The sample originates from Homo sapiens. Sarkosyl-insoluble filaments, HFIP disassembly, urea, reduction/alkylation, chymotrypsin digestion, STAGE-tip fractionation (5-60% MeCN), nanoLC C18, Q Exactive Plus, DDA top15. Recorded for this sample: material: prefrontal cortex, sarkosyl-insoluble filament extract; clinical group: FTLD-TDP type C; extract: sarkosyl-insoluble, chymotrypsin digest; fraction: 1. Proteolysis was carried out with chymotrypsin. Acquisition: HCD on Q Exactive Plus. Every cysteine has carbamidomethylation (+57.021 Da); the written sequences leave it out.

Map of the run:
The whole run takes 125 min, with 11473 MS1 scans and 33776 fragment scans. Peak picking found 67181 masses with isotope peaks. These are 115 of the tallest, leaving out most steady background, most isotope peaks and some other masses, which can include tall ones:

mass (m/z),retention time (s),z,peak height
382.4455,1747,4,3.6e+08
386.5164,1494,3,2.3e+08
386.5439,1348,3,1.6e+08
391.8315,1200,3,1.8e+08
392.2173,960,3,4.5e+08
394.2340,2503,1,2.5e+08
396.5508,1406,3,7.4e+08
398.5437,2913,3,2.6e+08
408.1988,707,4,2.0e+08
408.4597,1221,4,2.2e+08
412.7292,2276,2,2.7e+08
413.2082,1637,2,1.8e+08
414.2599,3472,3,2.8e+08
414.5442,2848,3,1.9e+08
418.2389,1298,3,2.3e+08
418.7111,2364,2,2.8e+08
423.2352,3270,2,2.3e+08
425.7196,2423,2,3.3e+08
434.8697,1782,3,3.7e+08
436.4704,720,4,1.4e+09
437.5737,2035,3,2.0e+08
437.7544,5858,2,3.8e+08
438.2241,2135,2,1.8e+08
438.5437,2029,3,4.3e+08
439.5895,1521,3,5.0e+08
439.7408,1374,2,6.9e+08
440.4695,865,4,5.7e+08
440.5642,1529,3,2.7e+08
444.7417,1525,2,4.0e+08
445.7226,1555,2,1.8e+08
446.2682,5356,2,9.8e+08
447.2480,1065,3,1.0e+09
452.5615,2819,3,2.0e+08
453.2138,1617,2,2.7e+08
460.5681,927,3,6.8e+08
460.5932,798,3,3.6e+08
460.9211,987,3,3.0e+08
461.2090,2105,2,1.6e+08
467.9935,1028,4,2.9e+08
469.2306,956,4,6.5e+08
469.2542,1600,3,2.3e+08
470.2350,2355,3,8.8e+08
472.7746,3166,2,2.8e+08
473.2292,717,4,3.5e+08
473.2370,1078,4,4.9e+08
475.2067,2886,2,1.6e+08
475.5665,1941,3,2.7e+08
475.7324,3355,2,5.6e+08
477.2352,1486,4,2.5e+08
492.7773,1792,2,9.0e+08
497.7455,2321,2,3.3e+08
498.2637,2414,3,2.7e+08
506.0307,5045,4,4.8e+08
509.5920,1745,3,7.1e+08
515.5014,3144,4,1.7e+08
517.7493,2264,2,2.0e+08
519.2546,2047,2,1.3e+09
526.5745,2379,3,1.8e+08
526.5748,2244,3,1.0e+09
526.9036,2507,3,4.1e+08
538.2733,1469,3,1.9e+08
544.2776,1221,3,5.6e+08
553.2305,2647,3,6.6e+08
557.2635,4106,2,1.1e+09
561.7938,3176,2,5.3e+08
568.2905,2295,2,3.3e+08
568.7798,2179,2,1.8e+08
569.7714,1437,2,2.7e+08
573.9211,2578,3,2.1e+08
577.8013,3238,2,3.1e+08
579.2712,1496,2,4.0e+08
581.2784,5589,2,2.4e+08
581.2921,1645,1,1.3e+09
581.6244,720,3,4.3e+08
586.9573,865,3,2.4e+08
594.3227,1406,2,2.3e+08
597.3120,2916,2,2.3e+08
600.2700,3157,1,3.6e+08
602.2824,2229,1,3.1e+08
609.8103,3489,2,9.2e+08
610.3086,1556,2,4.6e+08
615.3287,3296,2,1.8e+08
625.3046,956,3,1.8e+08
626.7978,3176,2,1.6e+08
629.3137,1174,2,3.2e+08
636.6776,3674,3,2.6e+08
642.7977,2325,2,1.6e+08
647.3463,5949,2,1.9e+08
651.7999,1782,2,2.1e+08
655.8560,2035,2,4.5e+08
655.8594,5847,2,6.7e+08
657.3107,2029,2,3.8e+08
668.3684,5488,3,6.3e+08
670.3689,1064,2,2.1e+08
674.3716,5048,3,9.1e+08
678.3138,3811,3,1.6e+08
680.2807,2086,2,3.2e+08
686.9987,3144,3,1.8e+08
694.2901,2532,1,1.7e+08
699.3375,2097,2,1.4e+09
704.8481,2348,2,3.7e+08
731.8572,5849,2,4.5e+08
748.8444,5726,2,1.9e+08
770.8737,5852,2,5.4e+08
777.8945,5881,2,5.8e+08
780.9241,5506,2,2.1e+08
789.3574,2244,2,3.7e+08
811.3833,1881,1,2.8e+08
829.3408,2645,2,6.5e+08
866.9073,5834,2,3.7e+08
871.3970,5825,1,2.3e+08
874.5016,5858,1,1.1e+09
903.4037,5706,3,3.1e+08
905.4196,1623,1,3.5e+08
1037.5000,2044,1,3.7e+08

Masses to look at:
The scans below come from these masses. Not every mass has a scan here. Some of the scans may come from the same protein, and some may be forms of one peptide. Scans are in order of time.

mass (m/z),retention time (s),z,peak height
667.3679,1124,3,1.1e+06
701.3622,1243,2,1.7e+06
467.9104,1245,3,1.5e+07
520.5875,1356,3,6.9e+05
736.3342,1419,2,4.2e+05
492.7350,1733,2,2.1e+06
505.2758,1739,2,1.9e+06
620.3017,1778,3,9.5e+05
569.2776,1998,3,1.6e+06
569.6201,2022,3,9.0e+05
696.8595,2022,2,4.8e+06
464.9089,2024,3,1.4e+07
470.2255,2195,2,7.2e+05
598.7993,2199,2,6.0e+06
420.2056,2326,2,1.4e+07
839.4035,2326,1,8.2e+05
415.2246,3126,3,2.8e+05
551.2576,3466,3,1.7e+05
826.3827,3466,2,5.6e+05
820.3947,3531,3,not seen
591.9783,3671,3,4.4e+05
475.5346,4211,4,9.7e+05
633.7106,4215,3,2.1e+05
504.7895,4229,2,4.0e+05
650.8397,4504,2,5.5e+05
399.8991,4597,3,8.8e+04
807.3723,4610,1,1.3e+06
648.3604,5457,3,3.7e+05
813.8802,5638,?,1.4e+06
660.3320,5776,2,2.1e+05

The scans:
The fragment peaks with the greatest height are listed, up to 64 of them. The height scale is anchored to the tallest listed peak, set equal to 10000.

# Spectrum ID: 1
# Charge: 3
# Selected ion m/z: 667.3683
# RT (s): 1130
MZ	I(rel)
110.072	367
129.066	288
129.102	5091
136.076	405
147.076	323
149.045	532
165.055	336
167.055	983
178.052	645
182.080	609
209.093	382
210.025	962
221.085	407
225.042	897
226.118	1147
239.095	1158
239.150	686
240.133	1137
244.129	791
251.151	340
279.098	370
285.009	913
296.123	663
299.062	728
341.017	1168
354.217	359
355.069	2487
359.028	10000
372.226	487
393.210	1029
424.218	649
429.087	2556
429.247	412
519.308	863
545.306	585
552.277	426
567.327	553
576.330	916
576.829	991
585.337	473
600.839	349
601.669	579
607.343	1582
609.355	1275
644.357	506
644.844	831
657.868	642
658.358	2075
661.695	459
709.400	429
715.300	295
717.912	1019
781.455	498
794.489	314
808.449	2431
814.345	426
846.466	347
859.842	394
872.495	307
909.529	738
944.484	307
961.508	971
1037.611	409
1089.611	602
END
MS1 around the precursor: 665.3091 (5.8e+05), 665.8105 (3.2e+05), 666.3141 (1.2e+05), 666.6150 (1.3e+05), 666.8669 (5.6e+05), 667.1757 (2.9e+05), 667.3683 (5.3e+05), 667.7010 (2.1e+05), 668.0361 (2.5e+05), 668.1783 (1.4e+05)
Peaks accounted for: no assignments
Putative IDs: unknown

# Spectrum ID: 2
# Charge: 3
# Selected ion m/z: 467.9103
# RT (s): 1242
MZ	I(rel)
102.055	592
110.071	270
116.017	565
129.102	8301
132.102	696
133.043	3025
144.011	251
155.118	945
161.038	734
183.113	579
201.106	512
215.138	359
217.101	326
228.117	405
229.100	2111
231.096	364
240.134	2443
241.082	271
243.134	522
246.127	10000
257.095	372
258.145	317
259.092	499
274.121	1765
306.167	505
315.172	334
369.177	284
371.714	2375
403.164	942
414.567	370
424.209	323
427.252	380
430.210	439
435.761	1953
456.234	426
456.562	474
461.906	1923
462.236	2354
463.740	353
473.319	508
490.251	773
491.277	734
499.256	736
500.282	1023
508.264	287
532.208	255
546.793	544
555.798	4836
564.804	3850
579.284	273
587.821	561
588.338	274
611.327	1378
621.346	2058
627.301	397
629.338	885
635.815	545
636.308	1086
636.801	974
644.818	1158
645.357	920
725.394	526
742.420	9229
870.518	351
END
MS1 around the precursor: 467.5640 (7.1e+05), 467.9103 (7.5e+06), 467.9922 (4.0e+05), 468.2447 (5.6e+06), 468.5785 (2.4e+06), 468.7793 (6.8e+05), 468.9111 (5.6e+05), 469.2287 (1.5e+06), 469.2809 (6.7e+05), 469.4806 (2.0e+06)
Peaks accounted for: imm E at 102.055, y1 at 132.102, a1 at 133.043, internal LE-28 at 215.138, internal EE-28 at 231.096, internal EK-18 at 240.134, internal EE-18 at 241.082, internal LE at 243.134, a2 at 246.127, internal EK at 258.145, internal EE at 259.092, b2 at 274.121, y7^2+ at 371.714, b3 at 403.164, y11^3+ at 414.567, y8-17^2+ at 427.252, y8^2+ at 435.761, precursor-18^3+ at 461.906, precursor-17^3+ at 462.236, y4 at 473.319, y9-18^2+ at 491.277, y9^2+ at 500.282, b4 at 532.208, y10-18^2+ at 555.798, y10^2+ at 564.804, internal PGDRGK at 611.327, y11^2+ at 621.346, b11-17^2+ at 627.301, b11^2+ at 635.815, y7-17 at 725.394, y7 at 742.420, y8 at 870.518
Putative IDs:
* CLEEKPGDRGKL, 0.99

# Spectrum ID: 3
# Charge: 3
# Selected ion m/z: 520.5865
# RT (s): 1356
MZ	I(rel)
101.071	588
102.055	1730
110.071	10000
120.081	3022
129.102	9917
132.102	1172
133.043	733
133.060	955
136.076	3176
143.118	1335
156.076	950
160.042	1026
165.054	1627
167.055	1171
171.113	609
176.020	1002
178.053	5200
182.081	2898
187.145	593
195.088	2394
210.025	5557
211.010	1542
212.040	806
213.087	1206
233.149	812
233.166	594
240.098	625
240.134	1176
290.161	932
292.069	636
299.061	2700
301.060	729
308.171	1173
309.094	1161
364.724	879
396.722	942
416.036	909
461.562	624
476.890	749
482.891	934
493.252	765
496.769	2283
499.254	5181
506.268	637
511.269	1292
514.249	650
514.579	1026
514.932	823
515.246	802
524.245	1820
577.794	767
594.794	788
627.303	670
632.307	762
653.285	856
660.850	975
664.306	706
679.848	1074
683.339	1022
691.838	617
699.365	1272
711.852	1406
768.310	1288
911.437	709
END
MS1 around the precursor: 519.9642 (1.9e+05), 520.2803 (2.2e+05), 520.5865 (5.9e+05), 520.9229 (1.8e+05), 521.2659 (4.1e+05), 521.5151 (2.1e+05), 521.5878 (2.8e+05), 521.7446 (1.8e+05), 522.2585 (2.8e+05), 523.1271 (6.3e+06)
Peaks accounted for: imm Q at 101.071, imm E at 102.055, imm H at 110.071, y1 at 132.102, b2 at 195.088, y2 at 233.149, b3-18 at 290.161, b3 at 308.171, y6-64^2+ at 364.724, y6^2+ at 396.722, precursor-64^3+ at 499.254, precursor-18^3+ at 514.579, b5 at 524.245, b6 at 653.285, b11^2+ at 664.306, y12-64^2+ at 679.848, y11^2+ at 683.339, y12^2+ at 711.852, b7 at 768.310
Putative IDs:
* HGITDEDM(+15.99)QRKTL, 0.99

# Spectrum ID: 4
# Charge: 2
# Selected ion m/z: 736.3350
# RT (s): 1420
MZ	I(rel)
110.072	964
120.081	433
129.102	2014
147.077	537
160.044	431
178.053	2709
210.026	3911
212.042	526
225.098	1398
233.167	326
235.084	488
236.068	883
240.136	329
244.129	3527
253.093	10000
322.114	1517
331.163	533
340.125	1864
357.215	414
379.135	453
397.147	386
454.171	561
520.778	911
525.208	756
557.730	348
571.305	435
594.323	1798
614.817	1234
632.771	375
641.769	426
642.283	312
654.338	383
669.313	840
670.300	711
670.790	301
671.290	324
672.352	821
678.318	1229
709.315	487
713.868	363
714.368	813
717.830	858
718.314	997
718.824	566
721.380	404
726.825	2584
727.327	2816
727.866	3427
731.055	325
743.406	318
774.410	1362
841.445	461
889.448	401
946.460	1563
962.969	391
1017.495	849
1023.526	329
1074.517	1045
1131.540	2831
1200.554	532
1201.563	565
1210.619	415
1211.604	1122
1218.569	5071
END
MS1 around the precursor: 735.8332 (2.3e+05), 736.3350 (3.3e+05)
Peaks accounted for: imm H at 110.072, a2 at 225.098, b2-18 at 235.084, b2 at 253.093, b3-18 at 322.114, b3 at 340.125, y4 at 357.215, b4-18 at 379.135, b4 at 397.147, b5 at 454.171, b6 at 525.208, b12^2+ at 557.730, b14-18^2+ at 632.771, b14^2+ at 641.769, y15-18^2+ at 669.313, y15^2+ at 678.318, precursor-18^2+ at 726.825, precursor-17^2+ at 727.327, y8 at 774.410, y9 at 889.448, y10 at 946.460, y11 at 1017.495, y12 at 1074.517, y13 at 1131.540, y14-18 at 1200.554, y14-18 isotope at 1201.563, y14 at 1218.569
Putative IDs:
* DHSGGAGDSSRSPAGL picked at isotope +1, 0.99

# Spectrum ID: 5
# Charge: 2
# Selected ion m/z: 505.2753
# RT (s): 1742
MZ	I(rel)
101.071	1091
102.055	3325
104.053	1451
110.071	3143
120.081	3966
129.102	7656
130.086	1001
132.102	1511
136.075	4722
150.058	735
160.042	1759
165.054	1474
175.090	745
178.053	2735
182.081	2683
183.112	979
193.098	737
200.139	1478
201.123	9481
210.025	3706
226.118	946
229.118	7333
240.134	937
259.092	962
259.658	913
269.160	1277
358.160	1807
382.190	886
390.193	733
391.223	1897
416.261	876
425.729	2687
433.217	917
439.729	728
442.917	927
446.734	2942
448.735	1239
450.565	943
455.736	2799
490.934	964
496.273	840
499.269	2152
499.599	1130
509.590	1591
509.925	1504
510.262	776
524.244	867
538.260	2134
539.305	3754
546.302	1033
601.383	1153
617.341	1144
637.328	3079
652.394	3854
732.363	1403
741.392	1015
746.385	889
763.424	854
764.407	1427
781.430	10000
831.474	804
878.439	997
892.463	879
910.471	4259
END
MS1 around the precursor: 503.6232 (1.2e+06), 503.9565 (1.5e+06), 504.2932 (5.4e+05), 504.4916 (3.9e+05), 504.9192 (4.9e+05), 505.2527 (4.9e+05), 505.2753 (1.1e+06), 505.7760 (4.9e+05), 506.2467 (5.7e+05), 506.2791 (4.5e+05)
Peaks accounted for: imm E at 102.055, imm H at 110.071, y1 at 132.102, a2 at 201.123, b2 at 229.118, internal EE at 259.092, y2 at 269.160, b3 at 358.160, y6^2+ at 391.223, b7^2+ at 439.729, y7-18^2+ at 446.734, y7^2+ at 455.736, precursor-18^2+ at 496.273, y4 at 539.305, y5 at 652.394, b6 at 741.392, y6-18 at 763.424, y6-17 at 764.407, y6 at 781.430, b7 at 878.439, y7-18 at 892.463, y7 at 910.471
Putative IDs:
* VEELNRHL, 0.99

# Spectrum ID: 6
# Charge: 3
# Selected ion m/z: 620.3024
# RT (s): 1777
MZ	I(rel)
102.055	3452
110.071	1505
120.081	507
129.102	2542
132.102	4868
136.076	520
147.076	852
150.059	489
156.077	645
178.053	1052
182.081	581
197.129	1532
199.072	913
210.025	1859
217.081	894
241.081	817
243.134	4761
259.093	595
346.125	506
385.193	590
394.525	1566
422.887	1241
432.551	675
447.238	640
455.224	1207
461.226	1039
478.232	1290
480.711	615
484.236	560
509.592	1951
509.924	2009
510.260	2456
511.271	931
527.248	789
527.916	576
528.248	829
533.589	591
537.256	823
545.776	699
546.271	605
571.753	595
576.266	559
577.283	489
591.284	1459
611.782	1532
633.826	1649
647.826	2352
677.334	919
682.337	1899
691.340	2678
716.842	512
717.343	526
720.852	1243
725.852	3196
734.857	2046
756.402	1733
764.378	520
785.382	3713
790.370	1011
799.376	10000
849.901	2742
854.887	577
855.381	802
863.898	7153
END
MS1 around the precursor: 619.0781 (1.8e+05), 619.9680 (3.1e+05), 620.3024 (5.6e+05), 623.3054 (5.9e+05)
Peaks accounted for: imm E at 102.055, imm H at 110.071, y1 at 132.102, internal SE-18 at 199.072, internal SE at 217.081, internal EE-18 at 241.081, y2-18 at 243.134, internal EE at 259.093, internal SEE at 346.125, b7^2+ at 447.238, b8^2+ at 511.271, b9^2+ at 591.284, b10^2+ at 647.826, y6 at 677.334, b11-18^2+ at 682.337, b11^2+ at 691.340, b12-18^2+ at 725.852, b12^2+ at 734.857, b13-18^2+ at 790.370, b13^2+ at 799.376, b14-18^2+ at 854.887, b14-17^2+ at 855.381, b14^2+ at 863.898
Putative IDs:
* SRQRVEHQCLSSEEL picked at isotope +1, 0.99

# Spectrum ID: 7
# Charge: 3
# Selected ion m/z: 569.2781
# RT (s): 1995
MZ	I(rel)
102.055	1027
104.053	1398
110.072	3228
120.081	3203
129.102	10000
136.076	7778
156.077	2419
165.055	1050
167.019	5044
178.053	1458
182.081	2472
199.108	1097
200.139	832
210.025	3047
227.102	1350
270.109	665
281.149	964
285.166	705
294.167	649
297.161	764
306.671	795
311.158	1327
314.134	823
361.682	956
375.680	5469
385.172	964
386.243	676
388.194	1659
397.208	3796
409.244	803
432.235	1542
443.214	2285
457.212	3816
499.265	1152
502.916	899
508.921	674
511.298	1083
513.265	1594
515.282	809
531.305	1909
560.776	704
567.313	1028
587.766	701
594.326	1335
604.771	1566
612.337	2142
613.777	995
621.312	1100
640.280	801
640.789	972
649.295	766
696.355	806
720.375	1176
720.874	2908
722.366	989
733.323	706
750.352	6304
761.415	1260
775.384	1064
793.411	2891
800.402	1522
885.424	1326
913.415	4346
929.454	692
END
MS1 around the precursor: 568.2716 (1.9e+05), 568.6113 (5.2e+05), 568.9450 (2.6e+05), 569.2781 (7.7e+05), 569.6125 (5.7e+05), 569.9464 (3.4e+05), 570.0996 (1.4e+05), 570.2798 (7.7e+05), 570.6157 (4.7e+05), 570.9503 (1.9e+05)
Peaks accounted for: imm E at 102.055, imm H at 110.072, imm Y at 136.076, y1 at 182.081, internal TP at 199.108, internal AK at 200.139, internal PE at 227.102, y2 at 281.149, b2 at 294.167, b5^2+ at 311.158, internal PES at 314.134, b6^2+ at 375.680, internal PESA at 385.172, internal SAKV at 386.243, y7^2+ at 397.208, y3 at 409.244, b7^2+ at 457.212, internal PESAK at 513.265, y5 at 567.313, b10-18^2+ at 604.771, internal PESAKV at 612.337, b10^2+ at 613.777, b5 at 621.312, b11^2+ at 649.295, y6 at 696.355, b6-17 at 733.323, b6 at 750.352, y7 at 793.411, a7 at 885.424, b7 at 913.415
Putative IDs:
* HRTPEEYPESAKVY, 0.99

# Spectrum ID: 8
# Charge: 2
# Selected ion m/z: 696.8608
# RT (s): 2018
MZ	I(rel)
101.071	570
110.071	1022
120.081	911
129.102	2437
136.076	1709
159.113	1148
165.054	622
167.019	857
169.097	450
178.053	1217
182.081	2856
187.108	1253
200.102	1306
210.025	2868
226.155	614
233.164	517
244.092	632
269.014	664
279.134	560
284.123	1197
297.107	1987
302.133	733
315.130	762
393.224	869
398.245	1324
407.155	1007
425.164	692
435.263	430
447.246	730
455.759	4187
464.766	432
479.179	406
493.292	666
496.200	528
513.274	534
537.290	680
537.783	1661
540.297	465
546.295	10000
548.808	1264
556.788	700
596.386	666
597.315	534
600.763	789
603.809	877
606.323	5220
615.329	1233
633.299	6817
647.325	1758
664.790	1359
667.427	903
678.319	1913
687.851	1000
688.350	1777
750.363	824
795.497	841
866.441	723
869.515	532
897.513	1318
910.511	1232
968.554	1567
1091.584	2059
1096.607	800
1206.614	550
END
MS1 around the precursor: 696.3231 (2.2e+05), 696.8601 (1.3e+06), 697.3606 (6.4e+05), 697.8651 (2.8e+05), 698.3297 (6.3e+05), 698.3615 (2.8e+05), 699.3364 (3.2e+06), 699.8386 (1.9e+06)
Peaks accounted for: imm Q at 101.071, imm Y at 136.076, a2 at 159.113, b2-18 at 169.097, y1 at 182.081, b2 at 187.108, internal AQ at 200.102, internal PK at 226.155, internal QD at 244.092, b3-18 at 284.123, y2 at 297.107, b3 at 302.133, internal AQD at 315.130, y3-18 at 407.155, y3 at 425.164, y4-17 at 479.179, y4 at 496.200, y9-18^2+ at 537.290, y9-17^2+ at 537.783, b10-17^2+ at 540.297, y9^2+ at 546.295, b10^2+ at 548.808, internal PKRTI at 596.386, b11-18^2+ at 597.315, y10^2+ at 603.809, b11^2+ at 606.323, y11^2+ at 647.325, internal PKRTIA at 667.427, precursor-18^2+ at 687.851, precursor-17^2+ at 688.350, y7 at 866.441, a8 at 869.515, b8 at 897.513, b9 at 968.554, y9 at 1091.584, b10 at 1096.607, y10 at 1206.614
Putative IDs:
* VSDPKRTIAQDY, 0.99

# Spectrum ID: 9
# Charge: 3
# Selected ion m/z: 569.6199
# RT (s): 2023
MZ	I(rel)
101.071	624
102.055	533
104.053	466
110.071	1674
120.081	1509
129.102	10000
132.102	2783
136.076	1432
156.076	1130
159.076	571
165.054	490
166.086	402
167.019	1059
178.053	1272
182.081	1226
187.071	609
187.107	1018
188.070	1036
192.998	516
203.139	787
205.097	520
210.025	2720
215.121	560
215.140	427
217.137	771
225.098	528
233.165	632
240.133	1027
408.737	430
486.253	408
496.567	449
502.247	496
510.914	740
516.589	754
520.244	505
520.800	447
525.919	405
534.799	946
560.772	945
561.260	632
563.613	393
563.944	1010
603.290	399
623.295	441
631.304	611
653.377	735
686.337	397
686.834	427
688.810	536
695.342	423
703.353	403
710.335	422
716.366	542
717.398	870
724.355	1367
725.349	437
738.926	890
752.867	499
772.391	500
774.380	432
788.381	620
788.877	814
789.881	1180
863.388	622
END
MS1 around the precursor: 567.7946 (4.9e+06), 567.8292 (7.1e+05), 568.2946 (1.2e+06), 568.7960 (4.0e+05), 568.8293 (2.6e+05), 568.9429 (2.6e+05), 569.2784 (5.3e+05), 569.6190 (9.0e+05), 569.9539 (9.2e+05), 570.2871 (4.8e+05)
Peaks accounted for: imm Q at 101.071, imm E at 102.055, imm M at 104.053, y1 at 132.102, y2 at 203.139, internal LEKD at 486.253, precursor-18^3+ at 563.613, precursor-17^3+ at 563.944, y10^2+ at 603.290, y6-17 at 686.337, b11-17^2+ at 686.834, b11^2+ at 695.342, y6 at 703.353, y12^2+ at 724.355, b12^2+ at 752.867, b13^2+ at 788.381, b13^2+ isotope at 788.877, y13^2+ at 789.881, y7 at 863.388
Putative IDs:
* KMLEKDVCEKQDAL, 0.99

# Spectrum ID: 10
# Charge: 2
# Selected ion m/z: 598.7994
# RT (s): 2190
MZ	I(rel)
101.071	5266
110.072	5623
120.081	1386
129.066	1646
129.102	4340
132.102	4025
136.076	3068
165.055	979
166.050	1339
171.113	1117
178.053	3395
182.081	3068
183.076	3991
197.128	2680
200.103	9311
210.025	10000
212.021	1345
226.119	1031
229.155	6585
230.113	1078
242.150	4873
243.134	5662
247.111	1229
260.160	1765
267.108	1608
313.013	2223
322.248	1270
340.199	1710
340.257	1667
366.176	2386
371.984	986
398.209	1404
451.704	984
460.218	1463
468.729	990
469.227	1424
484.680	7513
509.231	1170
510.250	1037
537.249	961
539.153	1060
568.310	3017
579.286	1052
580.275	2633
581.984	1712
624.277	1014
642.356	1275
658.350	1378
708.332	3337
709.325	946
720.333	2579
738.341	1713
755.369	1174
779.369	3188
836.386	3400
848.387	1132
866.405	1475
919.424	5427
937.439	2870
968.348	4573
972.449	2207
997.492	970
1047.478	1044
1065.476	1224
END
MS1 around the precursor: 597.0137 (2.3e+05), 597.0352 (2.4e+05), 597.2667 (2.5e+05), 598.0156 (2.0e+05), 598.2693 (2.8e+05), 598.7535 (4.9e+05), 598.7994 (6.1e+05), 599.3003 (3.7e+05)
Peaks accounted for: imm Q at 101.071, imm H at 110.072, y1 at 132.102, b2-17 at 183.076, b2 at 200.103, internal AGT at 230.113, y2-18 at 242.150, y2-17 at 243.134, y2 at 260.160, b9-18^2+ at 460.218, b9^2+ at 469.227, b5 at 579.286, b6 at 708.332, y7-17 at 738.341, y7 at 755.369, b7 at 779.369, b8 at 836.386, y8-18 at 866.405, b9-18 at 919.424, b9 at 937.439, y9 at 997.492, b10-18 at 1047.478
Putative IDs:
* AQLEHEAGTQL, 0.99

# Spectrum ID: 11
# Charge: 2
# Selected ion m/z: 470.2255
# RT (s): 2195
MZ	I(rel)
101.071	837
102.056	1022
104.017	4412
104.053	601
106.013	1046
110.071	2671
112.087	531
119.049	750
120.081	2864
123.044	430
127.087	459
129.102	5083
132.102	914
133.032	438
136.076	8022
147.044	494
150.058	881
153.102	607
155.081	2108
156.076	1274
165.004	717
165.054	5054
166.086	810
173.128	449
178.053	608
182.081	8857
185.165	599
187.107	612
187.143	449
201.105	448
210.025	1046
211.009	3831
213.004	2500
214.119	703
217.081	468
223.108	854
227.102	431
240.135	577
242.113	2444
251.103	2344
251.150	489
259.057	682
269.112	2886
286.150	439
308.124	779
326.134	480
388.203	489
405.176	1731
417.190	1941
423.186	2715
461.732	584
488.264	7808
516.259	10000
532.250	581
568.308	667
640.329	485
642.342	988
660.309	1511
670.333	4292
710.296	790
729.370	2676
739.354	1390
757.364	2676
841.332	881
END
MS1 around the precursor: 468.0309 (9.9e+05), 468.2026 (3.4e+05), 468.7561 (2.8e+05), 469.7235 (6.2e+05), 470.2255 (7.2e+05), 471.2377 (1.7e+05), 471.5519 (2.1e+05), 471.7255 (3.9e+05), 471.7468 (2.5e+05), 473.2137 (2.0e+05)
Peaks accounted for: imm E at 102.056, imm M at 104.053, imm R-17 at 112.087, internal PG-28 at 127.087, imm Y at 136.076, internal PG at 155.081, y1 at 182.081, internal PGS at 242.113, y2-18 at 251.103, y2 at 269.112, b2 at 286.150, y3-18 at 308.124, y3 at 326.134, y4-18 at 405.176, b3 at 417.190, y4 at 423.186, a4 at 488.264, b4 at 516.259, a6 at 642.342, b6 at 670.333, a7 at 729.370, b7-18 at 739.354, b7 at 757.364
Putative IDs:
* REMVPGSY picked at isotope +1, 0.99

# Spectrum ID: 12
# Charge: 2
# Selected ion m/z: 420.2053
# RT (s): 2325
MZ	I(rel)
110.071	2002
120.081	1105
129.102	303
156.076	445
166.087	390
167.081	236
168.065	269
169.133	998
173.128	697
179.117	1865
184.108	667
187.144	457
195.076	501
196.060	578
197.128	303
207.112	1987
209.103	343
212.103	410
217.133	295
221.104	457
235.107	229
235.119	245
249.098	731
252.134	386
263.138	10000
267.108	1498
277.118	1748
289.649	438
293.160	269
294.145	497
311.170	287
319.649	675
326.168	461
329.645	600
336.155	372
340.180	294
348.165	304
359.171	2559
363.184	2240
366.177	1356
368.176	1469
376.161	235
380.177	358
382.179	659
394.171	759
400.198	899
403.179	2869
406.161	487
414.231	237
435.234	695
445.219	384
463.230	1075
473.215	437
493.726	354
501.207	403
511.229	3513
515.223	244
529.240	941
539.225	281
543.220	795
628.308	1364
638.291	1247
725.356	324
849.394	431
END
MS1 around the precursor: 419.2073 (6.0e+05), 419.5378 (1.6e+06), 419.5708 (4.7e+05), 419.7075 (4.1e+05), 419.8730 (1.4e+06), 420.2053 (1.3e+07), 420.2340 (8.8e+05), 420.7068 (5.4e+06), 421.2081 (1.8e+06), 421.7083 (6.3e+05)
Peaks accounted for: imm H at 110.071, imm F at 120.081, y1 at 166.087, internal PV-28 at 169.133, a2 at 184.108, b2-17 at 195.076, internal PV at 197.128, b2 at 212.103, internal HP at 235.119, internal EH-18 at 249.098, y2 at 263.138, internal EH at 267.108, b3-18 at 293.160, b3-17 at 294.145, b3 at 311.170, internal PVE at 326.168, internal VEH-18 at 348.165, y6^2+ at 363.184, internal VEH at 366.177, y3 at 400.198, internal PVEH at 463.230, y4-18 at 511.229, y4 at 529.240, y5 at 628.308, y6 at 725.356
Putative IDs:
* NPVEHPF, 0.99

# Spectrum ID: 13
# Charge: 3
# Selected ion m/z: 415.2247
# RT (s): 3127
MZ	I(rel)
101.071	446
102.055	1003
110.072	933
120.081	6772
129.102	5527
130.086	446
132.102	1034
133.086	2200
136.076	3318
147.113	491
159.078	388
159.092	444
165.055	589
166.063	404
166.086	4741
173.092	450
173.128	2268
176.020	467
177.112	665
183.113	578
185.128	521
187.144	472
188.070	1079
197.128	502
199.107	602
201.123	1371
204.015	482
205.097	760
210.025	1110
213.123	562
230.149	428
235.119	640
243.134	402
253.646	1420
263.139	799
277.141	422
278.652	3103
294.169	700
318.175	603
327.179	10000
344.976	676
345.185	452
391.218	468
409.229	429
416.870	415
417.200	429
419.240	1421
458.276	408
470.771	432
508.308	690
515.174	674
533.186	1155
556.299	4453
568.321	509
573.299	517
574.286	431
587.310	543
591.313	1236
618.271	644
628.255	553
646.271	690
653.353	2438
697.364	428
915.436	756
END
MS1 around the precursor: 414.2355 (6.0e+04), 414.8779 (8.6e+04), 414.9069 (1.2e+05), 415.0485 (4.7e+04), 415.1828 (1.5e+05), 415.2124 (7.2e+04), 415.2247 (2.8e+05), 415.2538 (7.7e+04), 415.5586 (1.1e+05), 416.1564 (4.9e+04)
Peaks accounted for: imm H at 110.072, imm F at 120.081, y1 at 166.086, internal TV-28 at 173.128, internal TV-18 at 183.113, internal TV at 201.123, b2-17 at 213.123, b2 at 230.149, internal PH at 235.119, y2 at 263.139, y4^2+ at 278.652, internal HR at 294.169, y5^2+ at 327.179, internal PHR at 391.218, y3 at 419.240, b4-18 at 458.276, y4 at 556.299, b5-18 at 573.299, b5-17 at 574.286, b5 at 591.313, y5 at 653.353
Putative IDs:
* KTVFDPHRPF, 0.99

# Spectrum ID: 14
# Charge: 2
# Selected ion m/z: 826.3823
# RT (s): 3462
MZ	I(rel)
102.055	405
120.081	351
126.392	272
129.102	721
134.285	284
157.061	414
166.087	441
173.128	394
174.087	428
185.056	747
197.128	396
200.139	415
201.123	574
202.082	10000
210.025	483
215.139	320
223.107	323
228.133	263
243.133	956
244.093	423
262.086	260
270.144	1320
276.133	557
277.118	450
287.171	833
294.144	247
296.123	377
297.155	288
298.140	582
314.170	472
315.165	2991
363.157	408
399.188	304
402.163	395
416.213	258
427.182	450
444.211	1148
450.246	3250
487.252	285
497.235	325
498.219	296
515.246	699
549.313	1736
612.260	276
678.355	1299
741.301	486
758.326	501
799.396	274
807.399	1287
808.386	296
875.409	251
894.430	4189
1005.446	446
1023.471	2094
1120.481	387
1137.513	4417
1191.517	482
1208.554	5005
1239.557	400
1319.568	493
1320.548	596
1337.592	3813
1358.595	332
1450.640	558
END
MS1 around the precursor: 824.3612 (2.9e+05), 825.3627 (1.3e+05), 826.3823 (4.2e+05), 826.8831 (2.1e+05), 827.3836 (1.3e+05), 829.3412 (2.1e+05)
Peaks accounted for: imm E at 102.055, imm F at 120.081, y1 at 166.087, a2 at 174.087, b2-17 at 185.056, internal NI-28 at 200.139, b2 at 202.082, internal IE-28 at 215.139, internal NI at 228.133, internal IE at 243.133, internal NE at 244.093, y2-18 at 276.133, y2-17 at 277.118, a3 at 287.171, y2 at 294.144, b3-18 at 297.155, b3-17 at 298.140, internal IEA at 314.170, b3 at 315.165, internal ANES at 402.163, a4 at 416.213, b4-17 at 427.182, b4 at 444.211, y3 at 450.246, a5 at 487.252, b5-18 at 497.235, b5-17 at 498.219, b5 at 515.246, y4 at 549.313, b6-17 at 612.260, y5 at 678.355, b7-17 at 741.301, b7 at 758.326, y6 at 807.399, y7 at 894.430, y8 at 1023.471, y9-17 at 1120.481, y9 at 1137.513, y10-17 at 1191.517, y10 at 1208.554, y11 at 1337.592
Putative IDs:
* SNIEANESEEVRQF, 0.99

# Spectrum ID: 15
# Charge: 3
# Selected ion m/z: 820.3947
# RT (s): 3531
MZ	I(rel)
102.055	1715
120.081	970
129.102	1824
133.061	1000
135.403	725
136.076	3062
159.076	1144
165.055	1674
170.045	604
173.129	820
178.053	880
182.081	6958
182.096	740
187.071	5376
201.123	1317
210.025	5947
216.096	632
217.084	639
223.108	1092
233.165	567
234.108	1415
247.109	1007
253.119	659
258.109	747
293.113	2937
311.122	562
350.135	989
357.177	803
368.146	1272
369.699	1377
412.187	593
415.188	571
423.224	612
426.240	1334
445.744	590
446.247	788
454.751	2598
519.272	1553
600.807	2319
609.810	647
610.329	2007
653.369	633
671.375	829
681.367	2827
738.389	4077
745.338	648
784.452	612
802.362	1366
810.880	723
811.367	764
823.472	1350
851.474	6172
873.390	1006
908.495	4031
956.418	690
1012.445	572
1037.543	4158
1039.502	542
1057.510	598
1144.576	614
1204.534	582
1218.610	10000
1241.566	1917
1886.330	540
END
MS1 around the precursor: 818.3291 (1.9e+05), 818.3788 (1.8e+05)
Peaks accounted for: no assignments
Putative IDs: not identified

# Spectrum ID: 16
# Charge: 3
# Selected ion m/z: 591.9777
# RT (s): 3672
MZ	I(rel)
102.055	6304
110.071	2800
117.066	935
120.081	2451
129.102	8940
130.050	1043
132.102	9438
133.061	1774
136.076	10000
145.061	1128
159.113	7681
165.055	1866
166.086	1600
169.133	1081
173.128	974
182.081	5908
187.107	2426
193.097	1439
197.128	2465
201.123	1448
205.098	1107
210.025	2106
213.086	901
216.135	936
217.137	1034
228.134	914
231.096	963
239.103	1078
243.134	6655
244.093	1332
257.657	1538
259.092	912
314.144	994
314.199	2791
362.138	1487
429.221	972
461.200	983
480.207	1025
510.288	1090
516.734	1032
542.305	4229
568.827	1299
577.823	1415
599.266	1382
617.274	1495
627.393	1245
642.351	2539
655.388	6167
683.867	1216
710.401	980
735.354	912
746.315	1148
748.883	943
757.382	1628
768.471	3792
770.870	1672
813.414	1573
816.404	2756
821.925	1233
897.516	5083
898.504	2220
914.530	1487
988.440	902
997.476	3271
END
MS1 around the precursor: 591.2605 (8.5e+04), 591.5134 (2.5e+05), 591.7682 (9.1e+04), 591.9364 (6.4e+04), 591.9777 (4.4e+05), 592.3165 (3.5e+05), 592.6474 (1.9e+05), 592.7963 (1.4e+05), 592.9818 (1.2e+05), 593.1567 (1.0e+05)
Peaks accounted for: imm E at 102.055, a2 at 117.066, y1 at 132.102, b2 at 145.061, y2-18 at 243.134, b4 at 429.221, b5 at 542.305, b10-18^2+ at 568.827, b10^2+ at 577.823, a6 at 627.393, b11^2+ at 642.351, b6 at 655.388, b12-18^2+ at 683.867, b13-17^2+ at 748.883, b7 at 768.471, b14^2+ at 821.925, b8 at 897.516, y8-18 at 988.440
Putative IDs:
* GSRQIILEKEETEEL, 0.99

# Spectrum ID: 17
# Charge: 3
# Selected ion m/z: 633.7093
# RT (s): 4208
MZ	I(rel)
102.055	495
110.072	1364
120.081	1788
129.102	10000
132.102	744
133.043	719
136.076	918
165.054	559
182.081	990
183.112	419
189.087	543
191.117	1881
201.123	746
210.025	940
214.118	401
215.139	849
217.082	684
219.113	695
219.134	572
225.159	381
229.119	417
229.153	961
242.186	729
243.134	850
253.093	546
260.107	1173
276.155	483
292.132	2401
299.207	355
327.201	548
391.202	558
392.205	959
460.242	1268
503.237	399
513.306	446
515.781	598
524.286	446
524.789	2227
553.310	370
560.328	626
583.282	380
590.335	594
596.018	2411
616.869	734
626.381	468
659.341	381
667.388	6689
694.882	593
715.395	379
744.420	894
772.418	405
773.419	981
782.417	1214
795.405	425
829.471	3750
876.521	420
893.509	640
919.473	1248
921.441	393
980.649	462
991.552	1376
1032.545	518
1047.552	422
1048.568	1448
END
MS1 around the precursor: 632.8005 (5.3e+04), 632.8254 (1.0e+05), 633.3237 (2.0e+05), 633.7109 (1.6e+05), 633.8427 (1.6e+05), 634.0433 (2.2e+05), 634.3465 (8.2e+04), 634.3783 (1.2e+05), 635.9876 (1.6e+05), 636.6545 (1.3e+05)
Peaks accounted for: imm H at 110.072, y1 at 132.102, b2-17 at 225.159, y2 at 229.153, b2 at 242.186, b3 at 299.207, y9^2+ at 460.242, y5 at 513.306, y6-17 at 553.310, y17^3+ at 596.018, b11^2+ at 616.869, y7 at 667.388, y13^2+ at 694.882, y14^2+ at 744.420, y8 at 782.417, y16^2+ at 829.471, y17^2+ at 893.509, y9 at 919.473, b9 at 980.649, y10 at 1032.545
Putative IDs:
* IKGIVKDIIHDPGRGAPL, 0.99

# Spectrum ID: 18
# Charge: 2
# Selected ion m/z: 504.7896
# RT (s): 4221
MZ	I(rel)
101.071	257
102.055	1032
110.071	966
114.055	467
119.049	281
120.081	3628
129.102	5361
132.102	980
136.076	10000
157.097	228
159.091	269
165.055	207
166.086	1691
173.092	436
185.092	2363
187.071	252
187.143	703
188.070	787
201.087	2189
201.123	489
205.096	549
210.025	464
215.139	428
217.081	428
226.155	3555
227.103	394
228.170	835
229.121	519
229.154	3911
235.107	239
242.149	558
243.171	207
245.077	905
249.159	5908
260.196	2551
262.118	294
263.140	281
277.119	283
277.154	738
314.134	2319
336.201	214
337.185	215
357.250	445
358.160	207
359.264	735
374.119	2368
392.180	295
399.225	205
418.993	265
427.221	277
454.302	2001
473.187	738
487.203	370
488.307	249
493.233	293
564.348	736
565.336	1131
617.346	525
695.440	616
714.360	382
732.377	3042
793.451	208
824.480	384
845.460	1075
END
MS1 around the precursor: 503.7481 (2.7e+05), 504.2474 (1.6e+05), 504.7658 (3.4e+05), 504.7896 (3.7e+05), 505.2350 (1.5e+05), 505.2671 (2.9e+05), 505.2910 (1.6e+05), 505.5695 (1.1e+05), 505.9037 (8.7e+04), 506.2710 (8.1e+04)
Peaks accounted for: imm Q at 101.071, imm E at 102.055, b1 at 114.055, y1 at 132.102, a2 at 157.097, b2 at 185.092, y2 at 229.154, b3 at 314.134, y3 at 357.250, a4 at 399.225, b4 at 427.221, y4 at 454.302, y5-17 at 565.336, y6 at 695.440, y7 at 824.480
Putative IDs:
* (+42.01)-AAEIQPKPL, 0.99

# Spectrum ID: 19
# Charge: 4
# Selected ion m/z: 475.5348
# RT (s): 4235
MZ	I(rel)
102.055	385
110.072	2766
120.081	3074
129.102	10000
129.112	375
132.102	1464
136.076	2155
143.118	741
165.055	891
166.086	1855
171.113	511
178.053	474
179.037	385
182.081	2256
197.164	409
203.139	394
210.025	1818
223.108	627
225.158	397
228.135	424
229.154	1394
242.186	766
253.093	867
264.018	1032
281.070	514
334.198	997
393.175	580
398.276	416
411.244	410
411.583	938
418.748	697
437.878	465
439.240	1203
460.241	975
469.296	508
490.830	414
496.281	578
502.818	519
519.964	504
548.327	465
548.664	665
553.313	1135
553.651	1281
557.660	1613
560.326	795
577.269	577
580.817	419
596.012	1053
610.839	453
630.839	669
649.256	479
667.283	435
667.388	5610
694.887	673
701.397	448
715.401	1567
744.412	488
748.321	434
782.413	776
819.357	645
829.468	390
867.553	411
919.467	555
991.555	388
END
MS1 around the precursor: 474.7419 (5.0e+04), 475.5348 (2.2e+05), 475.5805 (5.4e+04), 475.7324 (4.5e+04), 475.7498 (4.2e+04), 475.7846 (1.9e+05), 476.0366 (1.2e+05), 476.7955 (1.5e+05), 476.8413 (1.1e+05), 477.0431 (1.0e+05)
Same neutral mass as scan 17, in a different charge state and at about the same time. Recurring here: that scan's y7, y8, y9, y9^2+, y13^2+, y14^2+, y16^2+ and y17^3+.
Peaks accounted for: imm H at 110.072, imm R at 129.112, y1 at 132.102, b2-17 at 225.158, y2 at 229.154, b2 at 242.186, y7^2+ at 334.198, internal KGIV at 398.276, b11^3+ at 411.583, internal PGRGA at 439.240, y9^2+ at 460.241, b9^2+ at 490.830, y5-17 at 496.281, y16^3+ at 553.313, y16^3+ isotope at 553.651, b16^3+ at 557.660, y17^3+ at 596.012, y12^2+ at 630.839, y7 at 667.388, y13^2+ at 694.887, y14^2+ at 744.412, y8 at 782.413, y16^2+ at 829.468, b8 at 867.553, y9 at 919.467
Putative IDs:
* IKGIVKDIIHDPGRGAPL, 0.99

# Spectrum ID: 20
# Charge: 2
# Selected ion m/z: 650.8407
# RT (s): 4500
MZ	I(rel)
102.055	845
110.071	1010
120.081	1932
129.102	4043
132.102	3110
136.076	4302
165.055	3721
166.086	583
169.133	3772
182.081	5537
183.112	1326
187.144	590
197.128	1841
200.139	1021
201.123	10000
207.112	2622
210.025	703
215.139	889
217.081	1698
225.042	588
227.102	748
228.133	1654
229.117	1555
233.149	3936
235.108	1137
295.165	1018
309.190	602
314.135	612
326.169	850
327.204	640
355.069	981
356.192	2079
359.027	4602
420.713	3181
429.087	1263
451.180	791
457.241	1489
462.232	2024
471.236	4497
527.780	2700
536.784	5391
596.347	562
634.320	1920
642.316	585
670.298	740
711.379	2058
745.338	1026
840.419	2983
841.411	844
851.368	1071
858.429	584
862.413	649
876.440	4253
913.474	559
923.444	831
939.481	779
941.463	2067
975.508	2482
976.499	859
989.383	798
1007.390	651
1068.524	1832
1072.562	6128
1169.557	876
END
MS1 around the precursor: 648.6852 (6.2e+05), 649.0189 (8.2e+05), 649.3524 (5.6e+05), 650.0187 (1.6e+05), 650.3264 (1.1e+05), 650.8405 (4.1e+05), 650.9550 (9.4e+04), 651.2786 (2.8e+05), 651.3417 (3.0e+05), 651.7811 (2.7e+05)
Peaks accounted for: imm E at 102.055, y1 at 132.102, a2 at 201.123, y2-18 at 215.139, b2 at 229.117, y2 at 233.149, b3 at 326.169, y10-18^2+ at 527.780, y10^2+ at 536.784, internal PVGRSV at 596.347, y8-18 at 858.429, y8 at 876.440, b9 at 939.481, y9 at 975.508, b10 at 1068.524, y10 at 1072.562
Putative IDs:
* DLPVGRSVDETL, 0.90
* DLPVGRSDVETL, 0.05
The order of two neighbouring residues is in doubt.

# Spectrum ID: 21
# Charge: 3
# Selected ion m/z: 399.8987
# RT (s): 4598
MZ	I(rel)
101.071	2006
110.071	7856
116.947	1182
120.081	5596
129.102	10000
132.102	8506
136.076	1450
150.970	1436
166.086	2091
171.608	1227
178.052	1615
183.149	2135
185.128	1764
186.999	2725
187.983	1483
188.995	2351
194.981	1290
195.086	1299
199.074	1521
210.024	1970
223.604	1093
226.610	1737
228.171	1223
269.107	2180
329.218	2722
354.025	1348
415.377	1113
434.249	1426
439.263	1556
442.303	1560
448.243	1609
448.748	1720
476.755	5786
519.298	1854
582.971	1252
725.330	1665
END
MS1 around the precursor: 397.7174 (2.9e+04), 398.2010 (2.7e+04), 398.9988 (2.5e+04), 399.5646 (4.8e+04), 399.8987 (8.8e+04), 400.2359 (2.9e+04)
Peaks accounted for: imm Q at 101.071, imm H at 110.071, y1 at 132.102, b2 at 228.171, b3 at 329.218, y4 at 439.263, b4 at 442.303, b8^2+ at 448.243, b8^2+ isotope at 448.748, b9^2+ at 476.755
Putative IDs:
* KVTLGQMHGLL picked at isotope +1, 0.99

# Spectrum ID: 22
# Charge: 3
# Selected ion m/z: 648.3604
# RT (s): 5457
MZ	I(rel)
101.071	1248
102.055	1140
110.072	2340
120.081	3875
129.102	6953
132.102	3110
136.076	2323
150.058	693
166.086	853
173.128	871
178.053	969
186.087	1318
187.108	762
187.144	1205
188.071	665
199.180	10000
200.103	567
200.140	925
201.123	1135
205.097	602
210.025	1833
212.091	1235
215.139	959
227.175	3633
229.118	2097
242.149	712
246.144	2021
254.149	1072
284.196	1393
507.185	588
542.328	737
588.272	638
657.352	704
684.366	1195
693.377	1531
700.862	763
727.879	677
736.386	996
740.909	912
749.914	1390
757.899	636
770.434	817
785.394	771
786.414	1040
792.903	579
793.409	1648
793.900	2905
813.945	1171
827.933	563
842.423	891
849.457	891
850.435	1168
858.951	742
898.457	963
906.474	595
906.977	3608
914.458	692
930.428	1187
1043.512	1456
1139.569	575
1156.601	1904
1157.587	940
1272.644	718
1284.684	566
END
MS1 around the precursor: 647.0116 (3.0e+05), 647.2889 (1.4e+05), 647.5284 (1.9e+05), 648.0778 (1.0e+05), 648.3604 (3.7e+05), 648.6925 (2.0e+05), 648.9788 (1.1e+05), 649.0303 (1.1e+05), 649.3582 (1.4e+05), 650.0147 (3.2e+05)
Peaks accounted for: imm Q at 101.071, imm E at 102.055, y1 at 132.102, internal AN at 186.087, internal TI-28 at 187.144, a2 at 199.180, internal QA at 200.103, internal TI at 215.139, b2 at 227.175, y2-17 at 229.118, internal IQ at 242.149, y2 at 246.144, b3 at 284.196, b12-18^2+ at 684.366, b12^2+ at 693.377, y12^2+ at 700.862, b13-18^2+ at 740.909, b13^2+ at 749.914, y7-17 at 770.434, b7 at 786.414, b14^2+ at 813.945, b15^2+ at 849.457, y15-17^2+ at 850.435, y15^2+ at 858.951, b16^2+ at 906.474, y16-17^2+ at 906.977, b8 at 914.458, b9 at 1043.512, b10-17 at 1139.569, b10 at 1156.601, b11 at 1284.684
Putative IDs:
* LLGMKENQELKTIQANL, 0.99

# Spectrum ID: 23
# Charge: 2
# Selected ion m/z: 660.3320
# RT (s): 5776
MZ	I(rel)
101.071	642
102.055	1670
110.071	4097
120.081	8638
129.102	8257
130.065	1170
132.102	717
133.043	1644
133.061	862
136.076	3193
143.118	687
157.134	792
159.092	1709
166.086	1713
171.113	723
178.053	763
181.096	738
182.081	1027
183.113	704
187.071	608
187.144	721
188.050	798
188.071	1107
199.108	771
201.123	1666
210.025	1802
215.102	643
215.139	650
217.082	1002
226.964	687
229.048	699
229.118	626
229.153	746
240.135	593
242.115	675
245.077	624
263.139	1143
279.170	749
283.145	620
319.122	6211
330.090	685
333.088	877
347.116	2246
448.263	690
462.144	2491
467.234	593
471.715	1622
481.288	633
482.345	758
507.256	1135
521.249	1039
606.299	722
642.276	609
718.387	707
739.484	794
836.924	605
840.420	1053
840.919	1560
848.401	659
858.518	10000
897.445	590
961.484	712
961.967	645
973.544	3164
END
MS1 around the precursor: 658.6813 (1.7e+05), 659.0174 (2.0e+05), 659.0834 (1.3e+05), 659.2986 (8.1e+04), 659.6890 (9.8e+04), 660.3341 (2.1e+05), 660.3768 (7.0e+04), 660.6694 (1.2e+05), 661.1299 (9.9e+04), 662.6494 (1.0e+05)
Peaks accounted for: imm Q at 101.071, imm F at 120.081, a1 at 133.043, imm W at 159.092, y1 at 166.086, y2 at 279.170, a2 at 319.122, b2 at 347.116, b3 at 462.144, b7^2+ at 471.715, internal PVQR at 481.288, b8^2+ at 521.249, y7 at 858.518, y8 at 973.544
Putative IDs:
* CWDPVQRVLF, 0.85

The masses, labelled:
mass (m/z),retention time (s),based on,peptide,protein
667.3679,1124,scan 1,not assigned,-
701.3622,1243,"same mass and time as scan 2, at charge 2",CLEEKPGDRGKL,RPL8
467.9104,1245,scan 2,CLEEKPGDRGKL,RPL8
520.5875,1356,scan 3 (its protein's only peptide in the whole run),HGITDEDM(+15.99)QRKTL,RPH3A (rests on one peptide)
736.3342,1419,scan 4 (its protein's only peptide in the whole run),DHSGGAGDSSRSPAGL picked at isotope +1,RPH3A (rests on one peptide)
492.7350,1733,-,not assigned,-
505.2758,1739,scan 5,VEELNRHL,RUFY3 (or a close relative)
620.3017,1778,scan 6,SRQRVEHQCLSSEEL picked at isotope +1,PIPOX
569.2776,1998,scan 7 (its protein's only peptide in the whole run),HRTPEEYPESAKVY,DDAH1 (rests on one peptide)
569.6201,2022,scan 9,KMLEKDVCEKQDAL,RUFY3
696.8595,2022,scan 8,VSDPKRTIAQDY,PRDX1
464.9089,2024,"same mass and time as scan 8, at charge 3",VSDPKRTIAQDY,PRDX1
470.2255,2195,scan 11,REMVPGSY picked at isotope +1,PIPOX
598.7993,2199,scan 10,AQLEHEAGTQL,PIPOX
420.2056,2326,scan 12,NPVEHPF,RPL8
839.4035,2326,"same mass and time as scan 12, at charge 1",NPVEHPF,RPL8
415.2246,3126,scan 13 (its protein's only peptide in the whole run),KTVFDPHRPF,B3GAT1 (rests on one peptide)
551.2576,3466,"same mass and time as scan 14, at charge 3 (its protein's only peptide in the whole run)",SNIEANESEEVRQF,CAPNS1 (rests on one peptide)
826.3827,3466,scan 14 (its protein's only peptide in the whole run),SNIEANESEEVRQF,CAPNS1 (rests on one peptide)
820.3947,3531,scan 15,not assigned,-
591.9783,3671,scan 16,GSRQIILEKEETEEL,XRCC6
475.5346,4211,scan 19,IKGIVKDIIHDPGRGAPL,RPL8
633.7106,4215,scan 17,IKGIVKDIIHDPGRGAPL,RPL8
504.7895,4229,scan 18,(+42.01)-AAEIQPKPL,WDFY2
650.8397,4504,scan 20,DLPVGRSVDETL,PRDX1 (or a close relative)
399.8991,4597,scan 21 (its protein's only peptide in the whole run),KVTLGQMHGLL picked at isotope +1,PDP1 (rests on one peptide)
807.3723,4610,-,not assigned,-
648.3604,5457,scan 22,LLGMKENQELKTIQANL,PIPOX
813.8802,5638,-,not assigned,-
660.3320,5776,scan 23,CWDPVQRVLF,WDFY2

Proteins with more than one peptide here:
- Scans 2, 12, 17 and 19: 3 peptides of Large ribosomal subunit protein uL2 (RPL8, P62917). These scans cover residues 41-58, 115-126 and 205-211 of its 257 residues.
- Scans 3 and 4: 2 peptides of Rabphilin-3A (RPH3A, Q9Y2J0). These scans cover residues 252-267 and 466-478 of its 694 residues.
- Scans 5 and 9: 2 peptides of Protein RUFY3 (RUFY3, Q7L099). These scans cover residues 267-274 and 378-391 of its 469 residues. 1 of the peptides could also come from a close relative.
- Scans 6, 10, 11 and 22: 4 peptides of Peroxisomal sarcosine oxidase (PIPOX, Q9P0Z9). These scans cover residues 76-86, 94-125 and 230-237 of its 390 residues.
- Scans 8 and 20: 2 peptides of Peroxiredoxin-1 (PRDX1, Q06830). These scans cover residues 105-116 and 146-157 of its 199 residues. 1 of the peptides could also come from a close relative.
- Scans 18 and 23: 2 peptides of WD repeat and FYVE domain-containing protein 2 (WDFY2, Q96P53). These scans cover residues 2-10 and 206-215 of its 400 residues.